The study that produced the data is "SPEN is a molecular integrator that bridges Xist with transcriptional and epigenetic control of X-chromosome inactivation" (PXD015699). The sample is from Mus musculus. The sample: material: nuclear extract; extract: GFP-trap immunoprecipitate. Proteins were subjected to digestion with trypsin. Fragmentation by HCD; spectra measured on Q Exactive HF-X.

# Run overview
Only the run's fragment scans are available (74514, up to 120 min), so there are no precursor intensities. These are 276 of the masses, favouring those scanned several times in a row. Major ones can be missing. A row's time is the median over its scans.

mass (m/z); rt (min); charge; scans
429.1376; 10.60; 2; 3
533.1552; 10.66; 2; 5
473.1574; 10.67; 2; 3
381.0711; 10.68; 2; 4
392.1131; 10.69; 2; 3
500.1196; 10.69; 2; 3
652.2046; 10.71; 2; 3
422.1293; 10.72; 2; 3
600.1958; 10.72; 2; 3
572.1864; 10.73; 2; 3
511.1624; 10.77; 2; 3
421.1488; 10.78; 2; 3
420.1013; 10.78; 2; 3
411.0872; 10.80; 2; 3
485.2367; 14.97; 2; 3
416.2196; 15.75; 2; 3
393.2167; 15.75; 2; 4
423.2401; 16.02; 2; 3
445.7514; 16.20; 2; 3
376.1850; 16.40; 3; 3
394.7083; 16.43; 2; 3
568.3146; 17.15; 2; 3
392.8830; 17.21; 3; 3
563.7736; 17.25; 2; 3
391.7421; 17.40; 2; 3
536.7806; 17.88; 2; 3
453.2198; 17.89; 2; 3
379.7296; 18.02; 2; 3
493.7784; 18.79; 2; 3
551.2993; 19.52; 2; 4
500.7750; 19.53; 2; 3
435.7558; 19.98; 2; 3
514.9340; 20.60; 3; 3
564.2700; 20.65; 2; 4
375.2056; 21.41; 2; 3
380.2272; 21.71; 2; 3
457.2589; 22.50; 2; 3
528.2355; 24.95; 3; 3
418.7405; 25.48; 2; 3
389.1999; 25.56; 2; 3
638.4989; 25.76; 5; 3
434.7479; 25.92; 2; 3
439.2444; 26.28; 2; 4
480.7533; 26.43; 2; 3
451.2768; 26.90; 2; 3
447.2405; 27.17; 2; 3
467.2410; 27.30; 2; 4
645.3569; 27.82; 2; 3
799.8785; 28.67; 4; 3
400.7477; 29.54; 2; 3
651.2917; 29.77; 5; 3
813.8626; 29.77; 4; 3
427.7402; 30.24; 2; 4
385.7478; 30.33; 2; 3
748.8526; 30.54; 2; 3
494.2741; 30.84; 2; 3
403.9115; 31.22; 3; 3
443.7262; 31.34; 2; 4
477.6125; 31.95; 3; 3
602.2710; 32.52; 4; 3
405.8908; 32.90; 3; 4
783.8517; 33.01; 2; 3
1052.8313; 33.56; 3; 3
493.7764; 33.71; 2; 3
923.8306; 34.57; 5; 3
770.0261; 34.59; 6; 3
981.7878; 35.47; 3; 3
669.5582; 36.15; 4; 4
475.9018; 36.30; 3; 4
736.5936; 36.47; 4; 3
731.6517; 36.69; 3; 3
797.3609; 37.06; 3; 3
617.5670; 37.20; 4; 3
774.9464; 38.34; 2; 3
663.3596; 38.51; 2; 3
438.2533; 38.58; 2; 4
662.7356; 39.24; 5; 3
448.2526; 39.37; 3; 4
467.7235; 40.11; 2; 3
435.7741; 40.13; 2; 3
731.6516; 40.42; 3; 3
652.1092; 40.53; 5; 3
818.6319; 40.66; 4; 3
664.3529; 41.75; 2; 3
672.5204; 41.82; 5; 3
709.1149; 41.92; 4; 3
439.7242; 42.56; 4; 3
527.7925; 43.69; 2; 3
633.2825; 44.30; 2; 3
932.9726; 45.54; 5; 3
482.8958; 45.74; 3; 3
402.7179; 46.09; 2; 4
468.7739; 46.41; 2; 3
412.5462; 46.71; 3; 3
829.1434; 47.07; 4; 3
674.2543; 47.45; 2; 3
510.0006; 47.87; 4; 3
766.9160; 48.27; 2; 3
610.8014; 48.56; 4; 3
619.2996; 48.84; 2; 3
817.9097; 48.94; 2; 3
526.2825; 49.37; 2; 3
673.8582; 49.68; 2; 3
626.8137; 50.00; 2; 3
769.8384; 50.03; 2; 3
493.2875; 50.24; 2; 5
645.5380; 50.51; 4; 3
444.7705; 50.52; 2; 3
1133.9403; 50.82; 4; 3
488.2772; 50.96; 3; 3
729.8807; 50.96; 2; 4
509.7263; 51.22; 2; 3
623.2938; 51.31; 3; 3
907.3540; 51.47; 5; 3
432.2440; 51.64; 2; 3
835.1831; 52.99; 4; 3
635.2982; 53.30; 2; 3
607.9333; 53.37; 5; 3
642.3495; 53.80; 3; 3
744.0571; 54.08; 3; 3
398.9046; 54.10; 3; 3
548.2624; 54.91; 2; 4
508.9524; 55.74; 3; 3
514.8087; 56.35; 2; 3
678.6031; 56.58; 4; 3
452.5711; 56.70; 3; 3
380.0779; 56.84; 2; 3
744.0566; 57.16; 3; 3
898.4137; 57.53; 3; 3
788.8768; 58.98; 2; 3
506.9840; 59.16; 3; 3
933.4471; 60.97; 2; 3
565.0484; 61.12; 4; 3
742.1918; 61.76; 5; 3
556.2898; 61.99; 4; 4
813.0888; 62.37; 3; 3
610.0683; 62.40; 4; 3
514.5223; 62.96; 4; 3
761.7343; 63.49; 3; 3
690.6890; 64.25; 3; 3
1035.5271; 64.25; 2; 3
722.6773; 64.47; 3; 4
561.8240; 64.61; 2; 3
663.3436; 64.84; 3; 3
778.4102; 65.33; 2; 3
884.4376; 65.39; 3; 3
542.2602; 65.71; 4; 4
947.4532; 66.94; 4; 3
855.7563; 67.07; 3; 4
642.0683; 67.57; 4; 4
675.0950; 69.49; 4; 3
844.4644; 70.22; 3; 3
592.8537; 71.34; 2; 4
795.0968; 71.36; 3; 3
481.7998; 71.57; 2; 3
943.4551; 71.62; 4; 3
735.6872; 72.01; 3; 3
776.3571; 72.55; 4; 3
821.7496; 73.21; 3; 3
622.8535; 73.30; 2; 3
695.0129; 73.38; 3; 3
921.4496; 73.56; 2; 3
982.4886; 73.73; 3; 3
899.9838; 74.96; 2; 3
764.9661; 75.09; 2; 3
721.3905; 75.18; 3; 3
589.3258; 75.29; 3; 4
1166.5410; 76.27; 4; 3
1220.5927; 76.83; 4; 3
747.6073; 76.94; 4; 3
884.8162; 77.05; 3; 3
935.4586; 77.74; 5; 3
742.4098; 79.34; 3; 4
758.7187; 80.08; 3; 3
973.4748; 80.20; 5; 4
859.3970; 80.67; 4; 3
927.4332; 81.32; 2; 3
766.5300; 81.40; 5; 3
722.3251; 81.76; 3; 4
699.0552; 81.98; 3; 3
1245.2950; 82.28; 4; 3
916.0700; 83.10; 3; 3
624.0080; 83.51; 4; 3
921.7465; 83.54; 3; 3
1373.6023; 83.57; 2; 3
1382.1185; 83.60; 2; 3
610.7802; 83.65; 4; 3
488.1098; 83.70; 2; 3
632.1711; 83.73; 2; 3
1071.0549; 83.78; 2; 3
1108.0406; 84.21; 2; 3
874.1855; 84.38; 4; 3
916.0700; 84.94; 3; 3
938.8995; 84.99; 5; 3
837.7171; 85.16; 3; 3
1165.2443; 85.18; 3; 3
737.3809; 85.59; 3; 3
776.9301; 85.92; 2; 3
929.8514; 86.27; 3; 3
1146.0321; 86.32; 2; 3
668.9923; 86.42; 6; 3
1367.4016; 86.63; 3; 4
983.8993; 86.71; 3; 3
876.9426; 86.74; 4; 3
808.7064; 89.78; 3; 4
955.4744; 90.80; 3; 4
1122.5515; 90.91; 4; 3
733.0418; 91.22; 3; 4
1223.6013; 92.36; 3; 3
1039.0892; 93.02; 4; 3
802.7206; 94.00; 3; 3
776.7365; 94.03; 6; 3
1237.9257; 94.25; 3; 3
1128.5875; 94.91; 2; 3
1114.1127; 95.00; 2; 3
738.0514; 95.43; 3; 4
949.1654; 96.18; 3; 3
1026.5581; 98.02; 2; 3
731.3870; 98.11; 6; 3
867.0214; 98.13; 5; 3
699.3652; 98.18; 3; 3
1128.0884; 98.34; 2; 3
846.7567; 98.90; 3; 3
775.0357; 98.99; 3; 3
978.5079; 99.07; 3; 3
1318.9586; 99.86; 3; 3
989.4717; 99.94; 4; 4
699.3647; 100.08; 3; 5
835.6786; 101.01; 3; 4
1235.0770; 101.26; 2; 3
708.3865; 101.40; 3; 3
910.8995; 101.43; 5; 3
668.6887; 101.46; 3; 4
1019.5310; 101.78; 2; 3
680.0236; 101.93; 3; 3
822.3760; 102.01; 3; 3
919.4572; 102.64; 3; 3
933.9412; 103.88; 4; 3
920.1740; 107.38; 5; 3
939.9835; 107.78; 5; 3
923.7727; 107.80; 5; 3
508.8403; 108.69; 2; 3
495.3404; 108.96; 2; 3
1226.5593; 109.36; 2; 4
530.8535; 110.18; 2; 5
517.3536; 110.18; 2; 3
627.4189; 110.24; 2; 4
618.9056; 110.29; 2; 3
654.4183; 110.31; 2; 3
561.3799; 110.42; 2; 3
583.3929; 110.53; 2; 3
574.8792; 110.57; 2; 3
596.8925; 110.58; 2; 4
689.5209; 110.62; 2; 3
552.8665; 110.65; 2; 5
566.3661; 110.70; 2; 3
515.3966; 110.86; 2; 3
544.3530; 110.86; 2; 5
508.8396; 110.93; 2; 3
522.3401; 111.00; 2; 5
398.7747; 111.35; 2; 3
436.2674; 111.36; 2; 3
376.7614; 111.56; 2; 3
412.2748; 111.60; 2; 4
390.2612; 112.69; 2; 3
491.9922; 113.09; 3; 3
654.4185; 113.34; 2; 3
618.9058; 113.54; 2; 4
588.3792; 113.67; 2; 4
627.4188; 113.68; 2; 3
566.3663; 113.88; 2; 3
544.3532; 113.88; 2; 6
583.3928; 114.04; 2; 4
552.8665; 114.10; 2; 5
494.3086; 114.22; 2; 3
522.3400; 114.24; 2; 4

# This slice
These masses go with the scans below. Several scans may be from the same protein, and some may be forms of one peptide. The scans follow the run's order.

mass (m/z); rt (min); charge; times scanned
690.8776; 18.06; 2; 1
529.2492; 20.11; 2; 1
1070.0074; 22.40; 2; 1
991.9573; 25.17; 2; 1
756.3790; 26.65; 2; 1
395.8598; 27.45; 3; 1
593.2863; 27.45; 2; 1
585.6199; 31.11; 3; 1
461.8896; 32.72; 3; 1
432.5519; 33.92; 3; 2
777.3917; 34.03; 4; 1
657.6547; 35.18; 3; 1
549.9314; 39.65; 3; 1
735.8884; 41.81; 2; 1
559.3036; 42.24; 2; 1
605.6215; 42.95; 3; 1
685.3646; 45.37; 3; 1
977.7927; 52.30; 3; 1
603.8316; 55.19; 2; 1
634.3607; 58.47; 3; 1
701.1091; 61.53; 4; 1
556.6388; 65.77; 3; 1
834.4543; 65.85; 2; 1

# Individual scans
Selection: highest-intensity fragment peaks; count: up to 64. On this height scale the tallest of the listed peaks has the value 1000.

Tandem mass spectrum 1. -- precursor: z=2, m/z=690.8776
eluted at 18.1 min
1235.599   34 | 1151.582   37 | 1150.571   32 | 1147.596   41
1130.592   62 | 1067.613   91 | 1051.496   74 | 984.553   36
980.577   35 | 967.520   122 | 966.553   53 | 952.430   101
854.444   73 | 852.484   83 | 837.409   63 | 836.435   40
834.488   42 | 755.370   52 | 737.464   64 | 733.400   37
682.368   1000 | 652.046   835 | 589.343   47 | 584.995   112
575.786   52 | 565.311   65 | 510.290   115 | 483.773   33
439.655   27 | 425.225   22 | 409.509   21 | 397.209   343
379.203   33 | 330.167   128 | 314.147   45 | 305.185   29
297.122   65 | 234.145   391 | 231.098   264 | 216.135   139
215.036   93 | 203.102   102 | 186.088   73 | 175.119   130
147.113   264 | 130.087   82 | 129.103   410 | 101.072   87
Peptide call: QGQSKDKVIYSK, probability 0.99
From: SNW domain-containing protein 1 (Snw1, Q9CSN1)
Ions assigned: y1 = 147.113; y2 = 234.145; y3 = 397.209; y4 = 510.290; y6 = 737.464; y7 = 852.484; y8 = 980.577; y9 = 1067.613; b2 = 186.088; b3 = 314.147; b9 = 984.553; y1-H2O = 129.103; y1-NH3 = 130.087; y2-H2O = 216.135; y3-H2O = 379.203; b3-NH3 = 297.122; b7-NH3 = 755.370; b8-NH3 = 854.444; b9-NH3 = 967.520; b9-H2O^2 = 483.773; b10-NH3 = 1130.592; b10-H2O^2 = 565.311; a1 = 101.072; precursor-NH3^2 = 682.368

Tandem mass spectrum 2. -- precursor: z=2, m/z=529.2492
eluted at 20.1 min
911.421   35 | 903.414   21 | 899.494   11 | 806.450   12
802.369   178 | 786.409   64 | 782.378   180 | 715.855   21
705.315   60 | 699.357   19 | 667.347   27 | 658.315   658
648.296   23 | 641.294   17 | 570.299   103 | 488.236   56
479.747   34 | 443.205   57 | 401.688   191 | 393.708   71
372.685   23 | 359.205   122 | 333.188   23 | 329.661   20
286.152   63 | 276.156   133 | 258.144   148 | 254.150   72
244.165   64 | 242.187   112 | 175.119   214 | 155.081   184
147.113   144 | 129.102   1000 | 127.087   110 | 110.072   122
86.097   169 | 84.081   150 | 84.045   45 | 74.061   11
Peptide call: unassigned
A peptide near this m/z would explain some peaks: DRNLAPDEK, 2+, precursor 529.27. Ions: y1 = 147.113; y2 = 276.156; y4 = 488.236; b5 = 570.299; b6 = 667.347; b7 = 782.378; b8 = 911.421

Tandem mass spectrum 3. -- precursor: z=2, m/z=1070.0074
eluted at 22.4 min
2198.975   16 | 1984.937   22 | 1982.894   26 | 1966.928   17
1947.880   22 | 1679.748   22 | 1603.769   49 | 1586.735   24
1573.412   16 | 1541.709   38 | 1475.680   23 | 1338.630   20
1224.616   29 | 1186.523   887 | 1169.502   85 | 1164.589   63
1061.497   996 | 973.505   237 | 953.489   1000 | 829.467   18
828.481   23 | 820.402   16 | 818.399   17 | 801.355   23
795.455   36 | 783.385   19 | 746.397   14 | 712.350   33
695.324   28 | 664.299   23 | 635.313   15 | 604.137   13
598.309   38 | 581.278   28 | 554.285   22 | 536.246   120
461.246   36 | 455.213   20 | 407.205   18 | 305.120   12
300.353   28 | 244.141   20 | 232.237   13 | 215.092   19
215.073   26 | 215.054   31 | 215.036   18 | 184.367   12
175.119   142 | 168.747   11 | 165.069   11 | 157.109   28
Peptide call: RSYEQHNGVDGLANHGQTR, probability 0.99
From: Metastasis associated 1 (Mta1, E9PX23)
Ions assigned: y1 = 175.119; y4 = 461.246; y5 = 598.309; y6 = 712.350; y7 = 783.385; y9 = 953.489; y12 = 1224.616; y15 = 1603.769; y18 = 1982.894; b2 = 244.141; b3 = 407.205; b4 = 536.246; b5 = 664.299; b6 = 801.355; b10 = 1186.523; b14 = 1541.709; y1-H2O = 157.109; y5-NH3 = 581.278; y6-NH3 = 695.324; y15-NH3 = 1586.735; b10-NH3 = 1169.502; b18-NH3 = 1947.880; precursor-NH3^2 = 1061.497

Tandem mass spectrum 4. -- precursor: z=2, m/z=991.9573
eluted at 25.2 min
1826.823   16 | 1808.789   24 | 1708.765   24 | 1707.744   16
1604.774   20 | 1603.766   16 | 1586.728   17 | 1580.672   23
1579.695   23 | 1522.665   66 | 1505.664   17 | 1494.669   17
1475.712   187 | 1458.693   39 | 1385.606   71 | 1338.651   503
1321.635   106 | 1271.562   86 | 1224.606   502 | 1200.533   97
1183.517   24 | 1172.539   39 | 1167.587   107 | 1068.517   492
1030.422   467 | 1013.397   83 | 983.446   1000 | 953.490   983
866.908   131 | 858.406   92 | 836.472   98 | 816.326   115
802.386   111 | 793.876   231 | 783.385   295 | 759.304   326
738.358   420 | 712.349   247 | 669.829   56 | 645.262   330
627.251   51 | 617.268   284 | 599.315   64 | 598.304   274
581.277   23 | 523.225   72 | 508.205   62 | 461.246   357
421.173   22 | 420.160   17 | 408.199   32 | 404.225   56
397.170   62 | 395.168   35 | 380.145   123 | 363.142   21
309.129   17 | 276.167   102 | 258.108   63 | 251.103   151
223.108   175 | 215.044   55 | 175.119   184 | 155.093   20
Against scan 3, this peptide measures about 156.10 Da lighter. Recurring here: scan 3's y1, y4, y5, y6, y7, y9, y12 and y15. Shifted by that mass: scan 3's b3 to 251.103 (b2 here), b4 to 380.145 (b3 here), b5 to 508.205 (b4 here), b6 to 645.262 (b5 here), b10 to 1030.422 (b9 here).
Peptide call: SYEQHNGVDGLANHGQTR, probability 0.99
From: Metastasis associated 1 (Mta1, E9PX23)
Ions assigned: y1 = 175.119; y2 = 276.167; y3 = 404.225; y4 = 461.246; y5 = 598.304; y6 = 712.349; y7 = 783.385; y9 = 953.490; y10 = 1068.517; y11 = 1167.587; y12 = 1224.606; y13 = 1338.651; y13^2 = 669.829; y14 = 1475.712; y14^2 = 738.358; y15 = 1603.766; y15^2 = 802.386; y16^2 = 866.908; b2 = 251.103; b3 = 380.145; b4 = 508.205; b5 = 645.262; b6 = 759.304; b7 = 816.326; b9 = 1030.422; b11 = 1200.533; b12 = 1271.562; b13 = 1385.606; b14 = 1522.665; b15 = 1579.695; b16 = 1707.744; b17 = 1808.789; y5-NH3 = 581.277; y13-NH3 = 1321.635; y14-NH3 = 1458.693; y15-NH3 = 1586.728; y15-NH3^2 = 793.876; b5-H2O = 627.251; b9-NH3 = 1013.397; a2 = 223.108; a5 = 617.268; a11 = 1172.539; a14 = 1494.669; precursor-NH3^2 = 983.446; internal EQ = 258.108; internal HNG = 309.129; internal EQH = 395.168; internal HNGV = 408.199; internal YEQ = 421.173; y15 iso1 = 1604.774

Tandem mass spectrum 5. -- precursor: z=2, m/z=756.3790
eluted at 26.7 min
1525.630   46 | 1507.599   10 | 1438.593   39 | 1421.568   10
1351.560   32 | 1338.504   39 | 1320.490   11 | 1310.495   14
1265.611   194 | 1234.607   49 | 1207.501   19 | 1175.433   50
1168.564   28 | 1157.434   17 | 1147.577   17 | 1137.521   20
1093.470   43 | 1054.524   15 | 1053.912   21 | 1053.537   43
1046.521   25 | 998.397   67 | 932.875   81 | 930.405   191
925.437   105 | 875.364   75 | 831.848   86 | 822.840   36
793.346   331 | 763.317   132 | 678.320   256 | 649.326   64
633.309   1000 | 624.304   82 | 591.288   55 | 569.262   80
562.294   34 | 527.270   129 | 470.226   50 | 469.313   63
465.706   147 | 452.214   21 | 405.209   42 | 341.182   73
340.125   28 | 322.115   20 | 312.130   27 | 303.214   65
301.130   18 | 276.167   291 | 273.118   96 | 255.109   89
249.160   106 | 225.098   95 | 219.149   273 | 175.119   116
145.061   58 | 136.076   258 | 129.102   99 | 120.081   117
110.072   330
Peptide call: FVPDKEFSGSDRK, probability 0.99
From: SNW domain-containing protein 1 (Snw1, Q9CSN1)
Ions assigned: y2 = 303.214; y5 = 562.294; y6 = 649.326; y8 = 925.437; y9 = 1053.537; y9^2 = 527.270; y10 = 1168.564; y11 = 1265.611; y11^2 = 633.309; y1-H2O = 129.102; y11-H2O^2 = 624.304; a2 = 219.149; internal PDK = 341.182; internal PDKE = 470.226; imm. F = 120.081
Likely also present: GSQMDSHSSGSNYHDSWETR, 3+, precursor 756.64. Ions: b2 = 145.061; y1 = 175.119; b3 = 273.118; y2 = 276.167; y3 = 405.209; y4 = 591.288; y5 = 678.320; y6 = 793.346; y7 = 930.405; y8 = 1093.470; b12 = 1175.433; b13 = 1338.504; y11 = 1351.560; y12 = 1438.593; y13 = 1525.630

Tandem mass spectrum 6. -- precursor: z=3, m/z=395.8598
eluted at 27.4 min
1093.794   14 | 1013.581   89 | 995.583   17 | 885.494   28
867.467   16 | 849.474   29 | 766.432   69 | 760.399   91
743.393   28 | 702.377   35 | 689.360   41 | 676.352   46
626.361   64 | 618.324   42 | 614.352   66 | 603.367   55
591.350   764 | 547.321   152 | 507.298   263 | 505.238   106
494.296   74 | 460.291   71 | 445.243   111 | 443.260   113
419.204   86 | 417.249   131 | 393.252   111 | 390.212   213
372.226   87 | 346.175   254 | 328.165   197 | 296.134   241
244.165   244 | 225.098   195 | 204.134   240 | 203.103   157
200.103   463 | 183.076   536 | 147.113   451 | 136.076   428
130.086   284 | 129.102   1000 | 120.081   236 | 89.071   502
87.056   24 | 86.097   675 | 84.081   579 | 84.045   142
Peptide call: SNSHAAIDWGK, probability 0.99
From: Transcription elongation factor SPT6 (Supt6h, Q62383)
Ions assigned: y1 = 147.113; y2 = 204.134; y3 = 390.212; y4 = 505.238; y5 = 618.324; y6 = 689.360; y7 = 760.399; y1-H2O = 129.102; y1-NH3 = 130.086; internal SHA = 296.134; imm. K-NH3 = 84.081; imm. L/I = 86.097; imm. N = 87.056

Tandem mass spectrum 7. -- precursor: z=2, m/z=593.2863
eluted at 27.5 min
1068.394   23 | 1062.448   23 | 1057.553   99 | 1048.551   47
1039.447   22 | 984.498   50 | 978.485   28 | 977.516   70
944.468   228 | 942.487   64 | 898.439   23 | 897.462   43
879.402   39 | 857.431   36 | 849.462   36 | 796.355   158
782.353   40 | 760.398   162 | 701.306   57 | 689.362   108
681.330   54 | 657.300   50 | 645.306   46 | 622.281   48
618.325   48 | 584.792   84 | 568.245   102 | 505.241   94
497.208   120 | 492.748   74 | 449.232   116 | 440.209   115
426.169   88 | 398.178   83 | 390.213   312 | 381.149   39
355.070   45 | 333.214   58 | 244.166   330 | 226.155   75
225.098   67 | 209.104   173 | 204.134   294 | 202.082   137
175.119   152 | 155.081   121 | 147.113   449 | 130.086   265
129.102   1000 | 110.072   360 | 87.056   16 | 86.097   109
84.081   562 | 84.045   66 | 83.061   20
The same neutral mass as scan 6, at another charge and at about the same time. Recurring here: that scan's y1, y2, y3, y4, y5, y6 and y7.
Peptide call: SNSHAAIDWGK, probability 0.99
From: Transcription elongation factor SPT6 (Supt6h, Q62383)
Ions assigned: y1 = 147.113; y2 = 204.134; y3 = 390.213; y4 = 505.241; y5 = 618.325; y6 = 689.362; y7 = 760.398; y8 = 897.462; y8^2 = 449.232; y9 = 984.498; y9^2 = 492.748; b2 = 202.082; b4 = 426.169; b5 = 497.208; b6 = 568.245; b7 = 681.330; b8 = 796.355; y1-H2O = 129.102; y1-NH3 = 130.086; a4 = 398.178; internal HA = 209.104; internal SH = 225.098; imm. K-NH3 = 84.081; imm. L/I = 86.097; imm. N = 87.056; imm. H = 110.072
Likely also present: KLSGDLEAGAPK, 2+, precursor 593.33. Ions: y2 = 244.166; y9 = 857.431; b10 = 942.487; y10 = 944.468; y11 = 1057.553

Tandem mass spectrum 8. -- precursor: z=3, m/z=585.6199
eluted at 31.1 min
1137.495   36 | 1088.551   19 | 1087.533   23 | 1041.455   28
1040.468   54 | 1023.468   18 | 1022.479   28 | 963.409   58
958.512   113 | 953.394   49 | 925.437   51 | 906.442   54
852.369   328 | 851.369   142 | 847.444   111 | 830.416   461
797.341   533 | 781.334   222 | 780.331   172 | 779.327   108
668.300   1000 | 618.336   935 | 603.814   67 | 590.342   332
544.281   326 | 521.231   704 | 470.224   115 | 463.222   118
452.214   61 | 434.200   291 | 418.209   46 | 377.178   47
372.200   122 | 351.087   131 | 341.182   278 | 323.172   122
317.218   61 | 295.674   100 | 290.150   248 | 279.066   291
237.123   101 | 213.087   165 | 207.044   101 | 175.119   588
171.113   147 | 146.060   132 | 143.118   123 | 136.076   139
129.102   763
Peptide call: TNRFVPDKEFSGSDR, probability 0.99
From: SNW domain-containing protein 1 (Snw1, Q9CSN1)
Ions assigned: y1 = 175.119; y2 = 290.150; y3 = 377.178; y4 = 434.200; y5 = 521.231; y6 = 668.300; y7 = 797.341; y8 = 925.437; y8^2 = 463.222; y9 = 1040.468; b3 = 372.200; b5 = 618.336; b7 = 830.416; b8 = 958.512; b9^2 = 544.281; y7-H2O = 779.327; a5 = 590.342; internal PD = 213.087; internal PDK = 341.182; internal PDKE = 470.224

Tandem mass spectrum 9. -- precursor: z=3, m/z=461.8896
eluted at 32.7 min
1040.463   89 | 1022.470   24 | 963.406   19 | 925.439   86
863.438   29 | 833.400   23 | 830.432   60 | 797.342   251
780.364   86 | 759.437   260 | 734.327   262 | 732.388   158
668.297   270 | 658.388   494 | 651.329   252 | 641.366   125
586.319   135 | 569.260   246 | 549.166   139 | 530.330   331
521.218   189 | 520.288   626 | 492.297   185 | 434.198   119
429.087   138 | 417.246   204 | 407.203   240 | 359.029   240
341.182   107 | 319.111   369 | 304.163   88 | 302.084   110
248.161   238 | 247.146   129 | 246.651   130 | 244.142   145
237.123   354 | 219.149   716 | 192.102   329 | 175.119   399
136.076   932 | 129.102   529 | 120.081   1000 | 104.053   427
Relative to scan 5, the neutral mass is about 128.10 Da lighter. Moved by the same mass: that scan's y2 to 175.119 (y1 here), y5 to 434.198 (y4 here), y8 to 797.342 (y7 here), y9 to 925.439 (y8 here), y10 to 1040.463 (y9 here).
Peptide call: FVPDKEFSGSDR, probability 0.99
From: SNW domain-containing protein 1 (Snw1, Q9CSN1)
Ions assigned: y1 = 175.119; y4 = 434.198; y6 = 668.297; y7 = 797.342; y8 = 925.439; y9 = 1040.463; y10^2 = 569.260; b2 = 247.146; b7 = 863.438; y9-H2O = 1022.470; a2 = 219.149; internal PDK = 341.182; imm. F = 120.081
Likely also present: SRYLMEQNITK, 3+, precursor 461.57. Ions: b2 = 244.142; y2 = 248.161; b3 = 407.203; b4 = 520.288; b5 = 651.329; y6 = 732.388

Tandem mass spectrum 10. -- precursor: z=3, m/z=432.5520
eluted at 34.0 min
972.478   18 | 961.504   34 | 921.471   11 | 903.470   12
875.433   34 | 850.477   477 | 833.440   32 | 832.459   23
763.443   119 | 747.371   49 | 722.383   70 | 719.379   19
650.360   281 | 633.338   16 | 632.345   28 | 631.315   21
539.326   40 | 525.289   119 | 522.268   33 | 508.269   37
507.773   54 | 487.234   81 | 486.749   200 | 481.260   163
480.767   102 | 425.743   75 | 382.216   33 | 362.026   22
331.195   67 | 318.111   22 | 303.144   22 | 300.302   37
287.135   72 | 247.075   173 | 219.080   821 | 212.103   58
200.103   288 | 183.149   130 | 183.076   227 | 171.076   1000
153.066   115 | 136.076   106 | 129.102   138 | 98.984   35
Peptide call: DMAQSIYRPSK, probability 0.99
From: SNW domain-containing protein 1 (Snw1, Q9CSN1)
Ions assigned: y3 = 331.195; y5 = 650.360; y6 = 763.443; y7 = 850.477; y7^2 = 425.743; y9^2 = 525.289; b2 = 247.075; b3 = 318.111; y1-H2O = 129.102; y5-H2O = 632.345; y5-NH3 = 633.338; y7-H2O = 832.459; y8-NH3 = 961.504; y8-H2O^2 = 480.767; y8-NH3^2 = 481.260; a2 = 219.080; internal AQ = 200.103; internal AQS = 287.135; imm. Y = 136.076

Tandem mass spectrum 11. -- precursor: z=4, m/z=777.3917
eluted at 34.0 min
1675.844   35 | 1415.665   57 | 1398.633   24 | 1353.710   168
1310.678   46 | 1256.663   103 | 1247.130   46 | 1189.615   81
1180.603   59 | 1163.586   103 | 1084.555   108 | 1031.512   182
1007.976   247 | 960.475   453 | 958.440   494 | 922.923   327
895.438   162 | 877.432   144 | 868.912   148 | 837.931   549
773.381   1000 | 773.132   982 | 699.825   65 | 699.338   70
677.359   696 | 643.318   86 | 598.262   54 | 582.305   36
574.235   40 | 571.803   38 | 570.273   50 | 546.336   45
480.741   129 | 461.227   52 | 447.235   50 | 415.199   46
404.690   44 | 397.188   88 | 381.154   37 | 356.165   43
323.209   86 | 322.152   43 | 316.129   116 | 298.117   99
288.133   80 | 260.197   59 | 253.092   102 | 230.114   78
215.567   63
Peptide call: QTFTHNPLLQHDPSHPPKAPNSNNSSIK, probability 0.90
From: Mitochondrial inner membrane protein OXA1L (Oxa1l, Q8BGA9)
Ions assigned: y2 = 260.197; y9 = 960.475; y9^2 = 480.741; y10 = 1031.512; y12 = 1256.663; y13 = 1353.710; y13^2 = 677.359; y16^2 = 837.931; y17^2 = 895.438; y20^2 = 1084.555; y22^2 = 1189.615; b2 = 230.114; b10 = 1180.603; b15^2 = 877.432; b5-NH3 = 598.262; b6-H2O^2 = 356.165; b7-H2O^2 = 404.690; b10-NH3 = 1163.586; b12-NH3 = 1415.665; b15-NH3^2 = 868.912; precursor-NH3^4 = 773.132; internal HD = 253.092; internal PSH = 322.152; internal PPK = 323.209; internal QHD = 381.154; precursor-NH3^4 iso1 = 773.381

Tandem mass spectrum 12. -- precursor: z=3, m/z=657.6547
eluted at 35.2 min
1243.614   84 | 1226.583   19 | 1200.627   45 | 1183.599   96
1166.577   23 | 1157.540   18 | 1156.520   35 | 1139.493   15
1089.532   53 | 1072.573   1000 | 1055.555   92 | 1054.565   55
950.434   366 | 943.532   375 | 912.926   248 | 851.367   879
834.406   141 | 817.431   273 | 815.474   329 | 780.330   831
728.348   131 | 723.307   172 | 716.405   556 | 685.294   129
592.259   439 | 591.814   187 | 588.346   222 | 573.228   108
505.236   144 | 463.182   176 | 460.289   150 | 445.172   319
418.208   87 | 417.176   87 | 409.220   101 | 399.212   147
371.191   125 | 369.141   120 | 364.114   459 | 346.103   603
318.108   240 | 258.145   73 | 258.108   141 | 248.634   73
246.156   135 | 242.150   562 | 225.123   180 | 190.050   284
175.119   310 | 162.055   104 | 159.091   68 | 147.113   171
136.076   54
Peptide call: RNQPMTPEAVRDNWEK, probability 0.90
From: Peroxisomal multifunctional enzyme type 2 (Hsd17b4, P51660)
Ions assigned: y1 = 147.113; y10 = 1243.614; b3 = 399.212; b4^2 = 248.634; b6 = 728.348; b15^2 = 912.926; y2-H2O = 258.145; y10-NH3 = 1226.583; imm. W = 159.091
Likely also present: IQEQVQQTLAR, 2+, precursor 657.36. Ions: y1 = 175.119; b2 = 242.150; y2 = 246.156; b3 = 371.191; y4 = 460.289; y5 = 588.346; y6 = 716.405; y7 = 815.474; y8 = 943.532; y9 = 1072.573; y10 = 1200.627

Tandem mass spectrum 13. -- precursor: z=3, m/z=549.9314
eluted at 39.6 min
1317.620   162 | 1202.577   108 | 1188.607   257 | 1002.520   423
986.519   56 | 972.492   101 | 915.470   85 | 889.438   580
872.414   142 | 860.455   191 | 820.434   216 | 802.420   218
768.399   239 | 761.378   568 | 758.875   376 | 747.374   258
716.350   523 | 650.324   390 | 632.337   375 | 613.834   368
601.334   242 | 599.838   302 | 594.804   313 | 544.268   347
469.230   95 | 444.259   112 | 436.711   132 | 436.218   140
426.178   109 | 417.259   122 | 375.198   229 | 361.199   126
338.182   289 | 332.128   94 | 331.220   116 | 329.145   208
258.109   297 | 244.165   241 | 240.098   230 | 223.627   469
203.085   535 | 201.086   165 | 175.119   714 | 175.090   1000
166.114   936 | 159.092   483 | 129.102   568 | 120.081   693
Peptide call: MAEQWLQEKEAER, probability 0.99
From: Transcription elongation factor SPT6 (Supt6h, Q62383)
Ions assigned: y1 = 175.119; y3 = 375.198; y5 = 632.337; y6 = 761.378; y7 = 889.438; y8 = 1002.520; y9 = 1188.607; y9^2 = 594.804; y12^2 = 758.875; b2 = 203.085; b3 = 332.128; y7-NH3 = 872.414; y7-H2O^2 = 436.218; y7-NH3^2 = 436.711; y10-NH3^2 = 650.324; a2 = 175.090; internal AE = 201.086; internal EQ-H2O = 240.098; internal EQ = 258.109; internal AEQ = 329.145; imm. W = 159.092
Likely also present: RLFYSTFATDDRR, 3+, precursor 549.95. Ions: y2 = 331.220; b3 = 417.259; b6 = 768.399; b7 = 915.470; b10 = 1202.577

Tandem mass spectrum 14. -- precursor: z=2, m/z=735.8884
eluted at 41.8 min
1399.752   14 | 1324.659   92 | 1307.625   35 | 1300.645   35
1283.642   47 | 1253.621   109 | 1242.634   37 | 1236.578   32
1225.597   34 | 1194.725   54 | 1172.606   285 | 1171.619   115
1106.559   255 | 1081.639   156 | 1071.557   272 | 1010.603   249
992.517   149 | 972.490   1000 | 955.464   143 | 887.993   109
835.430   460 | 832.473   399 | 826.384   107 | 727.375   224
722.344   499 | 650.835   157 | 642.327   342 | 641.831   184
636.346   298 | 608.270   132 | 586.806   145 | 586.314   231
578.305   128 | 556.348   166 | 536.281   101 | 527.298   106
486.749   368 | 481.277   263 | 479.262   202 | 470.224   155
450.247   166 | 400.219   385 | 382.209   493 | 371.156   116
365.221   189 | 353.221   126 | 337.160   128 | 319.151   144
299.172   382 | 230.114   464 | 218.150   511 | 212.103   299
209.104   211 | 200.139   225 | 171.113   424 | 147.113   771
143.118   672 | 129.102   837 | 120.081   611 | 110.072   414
Peptide call: GLQTVHINENFAK, probability 0.99
From: SNW domain-containing protein 1 (Snw1, Q9CSN1)
Ions assigned: y1 = 147.113; y2 = 218.150; y3 = 365.221; y4 = 479.262; y6 = 722.344; y7 = 835.430; y8 = 972.490; y8^2 = 486.749; y9 = 1071.557; y9^2 = 536.281; y10 = 1172.606; y10^2 = 586.806; y11^2 = 650.835; b2 = 171.113; b3 = 299.172; b4 = 400.219; b6 = 636.346; b9 = 992.517; b10 = 1106.559; b11 = 1253.621; b12 = 1324.659; y1-H2O = 129.102; y2-H2O = 200.139; y8-NH3 = 955.464; y11-NH3 = 1283.642; y11-H2O^2 = 641.831; y11-NH3^2 = 642.327; b4-H2O = 382.209; b5-H2O = 481.277; a2 = 143.118; precursor-NH3^2 = 727.375; internal QT-H2O = 212.103; internal QT = 230.114; imm. H = 110.072; imm. F = 120.081

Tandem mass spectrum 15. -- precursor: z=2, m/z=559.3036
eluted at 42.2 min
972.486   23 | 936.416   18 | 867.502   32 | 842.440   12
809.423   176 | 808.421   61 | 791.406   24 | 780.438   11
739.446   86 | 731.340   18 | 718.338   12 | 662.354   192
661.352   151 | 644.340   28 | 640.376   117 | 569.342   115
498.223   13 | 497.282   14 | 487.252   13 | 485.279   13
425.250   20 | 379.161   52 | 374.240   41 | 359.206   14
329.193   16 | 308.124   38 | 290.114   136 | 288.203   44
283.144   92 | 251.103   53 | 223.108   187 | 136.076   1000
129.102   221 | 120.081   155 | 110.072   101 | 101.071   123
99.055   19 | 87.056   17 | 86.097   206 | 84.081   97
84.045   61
Peptide call: SYQVAPLSPR, probability 0.99
From: Disks large-associated protein 5 (Dlgap5, Q8K4R9)
Ions assigned: y3 = 359.206; y5 = 569.342; y6 = 640.376; y7 = 739.446; y8 = 867.502; b2 = 251.103; b3 = 379.161; y8-H2O^2 = 425.250; a2 = 223.108; imm. Q-NH3 = 84.045; imm. L/I = 86.097; imm. Q = 101.071; imm. Y = 136.076

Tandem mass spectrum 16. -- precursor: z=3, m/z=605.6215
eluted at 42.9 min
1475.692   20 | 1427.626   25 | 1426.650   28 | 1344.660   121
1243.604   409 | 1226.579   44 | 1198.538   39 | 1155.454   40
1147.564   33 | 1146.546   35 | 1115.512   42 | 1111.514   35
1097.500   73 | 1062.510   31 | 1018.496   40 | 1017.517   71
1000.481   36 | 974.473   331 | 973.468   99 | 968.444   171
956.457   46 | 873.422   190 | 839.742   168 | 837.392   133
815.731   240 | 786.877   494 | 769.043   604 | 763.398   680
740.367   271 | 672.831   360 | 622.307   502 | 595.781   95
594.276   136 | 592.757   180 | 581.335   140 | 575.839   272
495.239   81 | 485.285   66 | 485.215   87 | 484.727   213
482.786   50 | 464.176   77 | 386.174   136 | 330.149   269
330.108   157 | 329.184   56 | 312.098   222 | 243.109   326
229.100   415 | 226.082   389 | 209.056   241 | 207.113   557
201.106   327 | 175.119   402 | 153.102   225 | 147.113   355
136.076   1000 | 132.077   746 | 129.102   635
Relative to scan 12, the neutral mass is about 156.10 Da lighter. The peaks in common include that scan's y1 and y10. Moved by the same mass: scan 12's b3 to 243.109 (b2 here).
Peptide call: NQPMTPEAVRDNWEK, probability 0.99
From: Peroxisomal multifunctional enzyme type 2 (Hsd17b4, P51660)
Ions assigned: y1 = 147.113; y8 = 1017.517; y9 = 1146.546; y10 = 1243.604; y10^2 = 622.307; y11 = 1344.660; y11^2 = 672.831; y12 = 1475.692; y13^2 = 786.877; b2 = 243.109; b9 = 968.444; y1-H2O = 129.102; y8-NH3 = 1000.481; y10-NH3 = 1226.579; b2-NH3 = 226.082; internal PMT = 330.149

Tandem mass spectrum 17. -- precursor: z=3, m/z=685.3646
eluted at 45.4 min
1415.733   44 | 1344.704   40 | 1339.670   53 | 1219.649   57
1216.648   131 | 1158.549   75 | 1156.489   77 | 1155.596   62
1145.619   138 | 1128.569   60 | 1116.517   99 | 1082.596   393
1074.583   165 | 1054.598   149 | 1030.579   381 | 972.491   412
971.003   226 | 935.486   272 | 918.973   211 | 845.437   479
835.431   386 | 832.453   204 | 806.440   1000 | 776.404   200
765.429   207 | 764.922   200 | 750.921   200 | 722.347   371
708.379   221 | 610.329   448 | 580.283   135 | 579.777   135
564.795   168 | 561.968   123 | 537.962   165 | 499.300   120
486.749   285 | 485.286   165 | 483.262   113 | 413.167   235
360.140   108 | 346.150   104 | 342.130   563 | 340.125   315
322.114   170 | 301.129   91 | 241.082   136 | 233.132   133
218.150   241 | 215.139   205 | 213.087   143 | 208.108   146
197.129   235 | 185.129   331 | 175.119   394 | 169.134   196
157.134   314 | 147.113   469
Relative to scan 14, the neutral mass is about 583.31 Da heavier. The peaks in common include that scan's y1, y2, y6, y7, y8 and y8^2. Moved by the same mass: that scan's b6 to 1219.649 (b12 here).
Peptide call: LAADGRGLQTVHINENFAK, probability 0.90
From: SNW domain-containing protein 1 (Snw1, Q9CSN1)
Ions assigned: y1 = 147.113; y2 = 218.150; y6 = 722.347; y7 = 835.431; y8 = 972.491; y8^2 = 486.749; y17^2 = 935.486; y18^2 = 971.003; b2 = 185.129; b11 = 1082.596; b12 = 1219.649; b12^2 = 610.329; b16^2 = 845.437; b17^2 = 918.973; b10-H2O^2 = 483.262; a2 = 157.134; a11 = 1054.598

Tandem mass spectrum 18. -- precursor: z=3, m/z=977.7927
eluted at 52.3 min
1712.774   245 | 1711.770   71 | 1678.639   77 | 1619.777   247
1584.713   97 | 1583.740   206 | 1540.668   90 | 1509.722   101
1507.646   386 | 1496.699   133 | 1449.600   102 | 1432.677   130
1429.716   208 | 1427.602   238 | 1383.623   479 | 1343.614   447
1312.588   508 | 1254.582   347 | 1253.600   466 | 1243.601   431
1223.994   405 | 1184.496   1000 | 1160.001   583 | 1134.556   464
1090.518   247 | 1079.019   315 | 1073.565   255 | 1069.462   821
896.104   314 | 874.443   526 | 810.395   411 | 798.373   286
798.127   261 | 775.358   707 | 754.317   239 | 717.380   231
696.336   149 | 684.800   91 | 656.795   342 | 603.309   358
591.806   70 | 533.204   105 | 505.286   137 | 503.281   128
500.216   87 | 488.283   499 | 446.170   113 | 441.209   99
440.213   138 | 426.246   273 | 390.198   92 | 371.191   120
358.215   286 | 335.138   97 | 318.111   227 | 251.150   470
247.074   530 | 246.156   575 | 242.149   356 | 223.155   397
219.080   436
Relative to scan 10, this peptide measures about 1635.72 Da heavier. The peaks in common include scan 10's b2 and b3. Moved by the same mass, divided by the ion's charge: scan 10's y7^2 to 1243.601 (y21^2 here).
Peptide call: DMAQSIYRPSKNLDKDMYGDDLEAR, probability 0.99
From: SNW domain-containing protein 1 (Snw1, Q9CSN1)
Ions assigned: y2 = 246.156; y4 = 488.283; y5 = 603.309; y7 = 775.358; y9 = 1069.462; y10 = 1184.496; y11 = 1312.588; y11^2 = 656.795; y12 = 1427.602; y21^2 = 1243.601; b2 = 247.074; b3 = 318.111; b4 = 446.170; b5 = 533.204; b12^2 = 696.336; b14 = 1619.777; b14^2 = 810.395; b15^2 = 874.443; b23^2 = 1343.614; a2 = 219.080

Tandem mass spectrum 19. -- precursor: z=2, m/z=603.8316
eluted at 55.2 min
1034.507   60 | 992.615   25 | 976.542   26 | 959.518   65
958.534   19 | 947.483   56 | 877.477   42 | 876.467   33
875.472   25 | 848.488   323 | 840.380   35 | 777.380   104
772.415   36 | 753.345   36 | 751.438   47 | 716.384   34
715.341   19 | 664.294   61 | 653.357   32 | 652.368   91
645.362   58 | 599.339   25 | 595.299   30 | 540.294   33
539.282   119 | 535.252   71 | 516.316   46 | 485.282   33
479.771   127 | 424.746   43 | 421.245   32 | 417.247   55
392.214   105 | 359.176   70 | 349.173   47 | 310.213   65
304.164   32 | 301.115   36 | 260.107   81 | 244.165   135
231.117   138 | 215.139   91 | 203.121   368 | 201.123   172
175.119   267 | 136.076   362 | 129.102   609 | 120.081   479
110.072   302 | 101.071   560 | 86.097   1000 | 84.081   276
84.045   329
Peptide call: VMQPVLFTSGK, probability 0.99
From: Disks large-associated protein 5 (Dlgap5, Q8K4R9)
Ions assigned: y4 = 392.214; y5 = 539.282; y6 = 652.368; y7 = 751.438; y8 = 848.488; y8^2 = 424.746; y9 = 976.542; b2 = 231.117; b3 = 359.176; y1-H2O = 129.102; y9-H2O = 958.534; y9-NH3 = 959.518; y9-H2O^2 = 479.771; a2 = 203.121; internal MQ = 260.107; internal PVL = 310.213; internal PVLFTS = 645.362; imm. Q-NH3 = 84.045; imm. K-NH3 = 84.081; imm. L/I = 86.097; imm. Q = 101.071; imm. F = 120.081
Likely also present: SSSGLLEWDSK, 2+, precursor 604.79. Ions: y3 = 349.173; y4 = 535.252; y5 = 664.294; y6 = 777.380; y8 = 947.483

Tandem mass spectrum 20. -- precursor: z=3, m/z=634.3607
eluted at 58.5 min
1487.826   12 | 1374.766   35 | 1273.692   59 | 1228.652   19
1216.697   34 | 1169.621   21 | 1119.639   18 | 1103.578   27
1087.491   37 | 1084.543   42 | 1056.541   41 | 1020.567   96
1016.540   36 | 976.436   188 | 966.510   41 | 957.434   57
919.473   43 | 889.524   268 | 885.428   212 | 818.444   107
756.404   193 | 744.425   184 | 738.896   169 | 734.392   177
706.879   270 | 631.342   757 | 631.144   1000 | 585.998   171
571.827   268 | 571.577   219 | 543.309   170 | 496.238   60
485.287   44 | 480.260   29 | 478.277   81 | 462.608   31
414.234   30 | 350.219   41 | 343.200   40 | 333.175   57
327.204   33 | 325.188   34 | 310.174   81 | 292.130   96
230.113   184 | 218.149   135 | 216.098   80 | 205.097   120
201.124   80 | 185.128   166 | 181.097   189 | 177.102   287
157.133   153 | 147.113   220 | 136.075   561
Peptide call: LATQLTGPVMPIRNVYK, probability 0.99
From: Large ribosomal subunit protein eL13 (Rpl13, P47963)
Ions assigned: y1 = 147.113; y2 = 310.174; y7 = 889.524; y8 = 1020.567; y9 = 1119.639; y10 = 1216.697; y11 = 1273.692; y12 = 1374.766; y13 = 1487.826; y13^2 = 744.425; b2 = 185.128; b4 = 414.234; a2 = 157.133; imm. Y = 136.075

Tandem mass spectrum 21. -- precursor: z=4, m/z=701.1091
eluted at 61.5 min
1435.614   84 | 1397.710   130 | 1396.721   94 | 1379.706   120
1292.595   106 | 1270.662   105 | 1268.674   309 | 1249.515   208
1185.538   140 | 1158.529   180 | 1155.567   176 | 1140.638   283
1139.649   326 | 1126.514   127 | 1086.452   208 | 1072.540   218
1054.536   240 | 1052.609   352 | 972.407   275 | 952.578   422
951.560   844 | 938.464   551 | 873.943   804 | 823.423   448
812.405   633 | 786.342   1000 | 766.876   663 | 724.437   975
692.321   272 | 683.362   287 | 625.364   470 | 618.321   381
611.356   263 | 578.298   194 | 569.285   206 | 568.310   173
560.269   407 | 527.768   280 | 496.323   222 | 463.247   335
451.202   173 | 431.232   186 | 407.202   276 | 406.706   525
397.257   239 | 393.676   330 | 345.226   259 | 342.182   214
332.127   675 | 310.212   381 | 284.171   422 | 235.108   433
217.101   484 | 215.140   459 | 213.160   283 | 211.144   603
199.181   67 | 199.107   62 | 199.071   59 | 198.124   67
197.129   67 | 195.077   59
Peptide call: ICDFSNASKPQTIQESTGGIVEVLHK, probability 0.99
From: Peroxisomal multifunctional enzyme type 2 (Hsd17b4, P51660)
Ions assigned: y2 = 284.171; y3 = 397.257; y4 = 496.323; y5 = 625.364; y6 = 724.437; y9 = 951.560; y10 = 1052.609; y11 = 1139.649; y12 = 1268.674; y13 = 1396.721; b2 = 217.101; b3 = 332.127; b12 = 1292.595; y13-NH3 = 1379.706; internal PQTIQ = 568.310

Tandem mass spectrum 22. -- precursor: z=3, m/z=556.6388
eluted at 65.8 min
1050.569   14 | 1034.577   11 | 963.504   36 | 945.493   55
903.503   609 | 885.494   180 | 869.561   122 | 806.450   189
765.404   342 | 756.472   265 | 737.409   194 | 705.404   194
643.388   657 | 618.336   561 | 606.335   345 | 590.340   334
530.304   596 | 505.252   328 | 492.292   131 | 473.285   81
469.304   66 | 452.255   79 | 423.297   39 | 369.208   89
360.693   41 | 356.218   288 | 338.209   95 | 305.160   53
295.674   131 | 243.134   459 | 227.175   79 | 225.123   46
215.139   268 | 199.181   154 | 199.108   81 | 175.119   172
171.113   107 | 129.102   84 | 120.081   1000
Peptide call: YRGQIFPTVNGLFR, probability 0.99
From: Transcription elongation factor SPT6 (Supt6h, Q62383)
Ions assigned: y1 = 175.119; y4 = 492.292; y5 = 606.335; y6 = 705.404; y7 = 806.450; y8 = 903.503; y8^2 = 452.255; y9 = 1050.569; b4 = 505.252; b5 = 618.336; b6 = 765.404; b8 = 963.504; y2-NH3 = 305.160; y8-H2O = 885.494; b8-H2O = 945.493; a5 = 590.340; a6 = 737.409; internal GL = 171.113; internal PT = 199.108; imm. F = 120.081
Likely also present: ELLIIGGVAAR, 2+, precursor 556.35. Ions: b2 = 243.134; b3 = 356.218; b4 = 469.304; y5 = 473.285; y6 = 530.304; y7 = 643.388; y8 = 756.472; y9 = 869.561

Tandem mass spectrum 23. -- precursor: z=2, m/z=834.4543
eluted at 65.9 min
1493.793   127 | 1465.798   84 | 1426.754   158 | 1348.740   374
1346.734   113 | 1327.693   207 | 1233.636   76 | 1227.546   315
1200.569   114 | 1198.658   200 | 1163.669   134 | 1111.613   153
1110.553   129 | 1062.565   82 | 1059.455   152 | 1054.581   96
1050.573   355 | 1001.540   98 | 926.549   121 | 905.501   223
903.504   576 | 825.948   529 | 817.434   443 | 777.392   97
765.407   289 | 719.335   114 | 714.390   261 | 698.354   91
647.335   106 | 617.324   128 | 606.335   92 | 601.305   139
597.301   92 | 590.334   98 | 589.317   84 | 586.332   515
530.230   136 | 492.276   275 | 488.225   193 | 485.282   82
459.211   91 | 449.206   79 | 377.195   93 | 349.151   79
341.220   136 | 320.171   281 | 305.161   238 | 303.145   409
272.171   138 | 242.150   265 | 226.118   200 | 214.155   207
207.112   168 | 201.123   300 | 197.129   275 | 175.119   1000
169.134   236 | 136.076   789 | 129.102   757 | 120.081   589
Same neutral mass as scan 22, at another charge and at about the same time. Shared peaks include scan 22's b6, y1, y5, y8 and y9.
Peptide call: YRGQIFPTVNGLFR, probability 0.99
From: Transcription elongation factor SPT6 (Supt6h, Q62383)
Ions assigned: y1 = 175.119; y5 = 606.335; y8 = 903.504; y9 = 1050.573; y10 = 1163.669; y12 = 1348.740; b2 = 320.171; b3 = 377.195; b6 = 765.407; b9 = 1062.565; b11 = 1233.636; b11^2 = 617.324; b12 = 1346.734; b13 = 1493.793; y2-NH3 = 305.161; y5-NH3 = 589.317; b2-NH3 = 303.145; b4-NH3 = 488.225; b5-NH3 = 601.305; a13 = 1465.798; precursor-NH3^2 = 825.948; internal TV = 201.123; internal QI-CO = 214.155; internal QI = 242.150; imm. F = 120.081; imm. Y = 136.076

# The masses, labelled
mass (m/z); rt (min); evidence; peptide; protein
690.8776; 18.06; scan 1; QGQSKDKVIYSK; Snw1
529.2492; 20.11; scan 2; not assigned; -
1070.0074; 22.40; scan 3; RSYEQHNGVDGLANHGQTR; Mta1
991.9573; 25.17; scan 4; SYEQHNGVDGLANHGQTR; Mta1
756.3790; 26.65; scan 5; FVPDKEFSGSDRK; Snw1
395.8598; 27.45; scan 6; SNSHAAIDWGK; Supt6h
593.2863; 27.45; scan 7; SNSHAAIDWGK; Supt6h
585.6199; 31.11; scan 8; TNRFVPDKEFSGSDR; Snw1
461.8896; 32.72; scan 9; FVPDKEFSGSDR; Snw1
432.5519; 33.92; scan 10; DMAQSIYRPSK; Snw1
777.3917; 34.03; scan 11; QTFTHNPLLQHDPSHPPKAPNSNNSSIK; Oxa1l
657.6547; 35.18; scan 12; RNQPMTPEAVRDNWEK; Hsd17b4
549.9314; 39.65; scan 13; MAEQWLQEKEAER; Supt6h
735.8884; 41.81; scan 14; GLQTVHINENFAK; Snw1
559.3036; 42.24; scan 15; SYQVAPLSPR; Dlgap5
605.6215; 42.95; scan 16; NQPMTPEAVRDNWEK; Hsd17b4
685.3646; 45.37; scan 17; LAADGRGLQTVHINENFAK; Snw1
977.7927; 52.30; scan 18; DMAQSIYRPSKNLDKDMYGDDLEAR; Snw1
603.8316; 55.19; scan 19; VMQPVLFTSGK; Dlgap5
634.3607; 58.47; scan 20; LATQLTGPVMPIRNVYK; Rpl13
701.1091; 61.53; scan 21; ICDFSNASKPQTIQESTGGIVEVLHK; Hsd17b4
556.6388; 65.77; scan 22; YRGQIFPTVNGLFR; Supt6h
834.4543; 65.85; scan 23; YRGQIFPTVNGLFR; Supt6h

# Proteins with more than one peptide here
- Scans 1, 5, 8, 9, 10, 14, 17 and 18: 8 peptides of SNW domain-containing protein 1 (Snw1, Q9CSN1). These scans cover residues 104-115, 268-286, 442-466 and 469-484 of its 536 residues.
- Scans 3 and 4: 2 peptides of Metastasis associated 1 (Mta1, E9PX23). These scans cover residues 583-601 of its 703 residues.
- Scans 6, 7, 13, 22 and 23: 3 peptides of Transcription elongation factor SPT6 (Supt6h, Q62383). These scans cover residues 1496-1509 and 1666-1689 of its 1726 residues.
- Scans 12, 16 and 21: 3 peptides of Peroxisomal multifunctional enzyme type 2 (Hsd17b4, P51660). These scans cover residues 260-301 of its 735 residues.
- Scans 15 and 19: 2 peptides of Disks large-associated protein 5 (Dlgap5, Q8K4R9). These scans cover residues 193-203 and 321-330 of its 808 residues.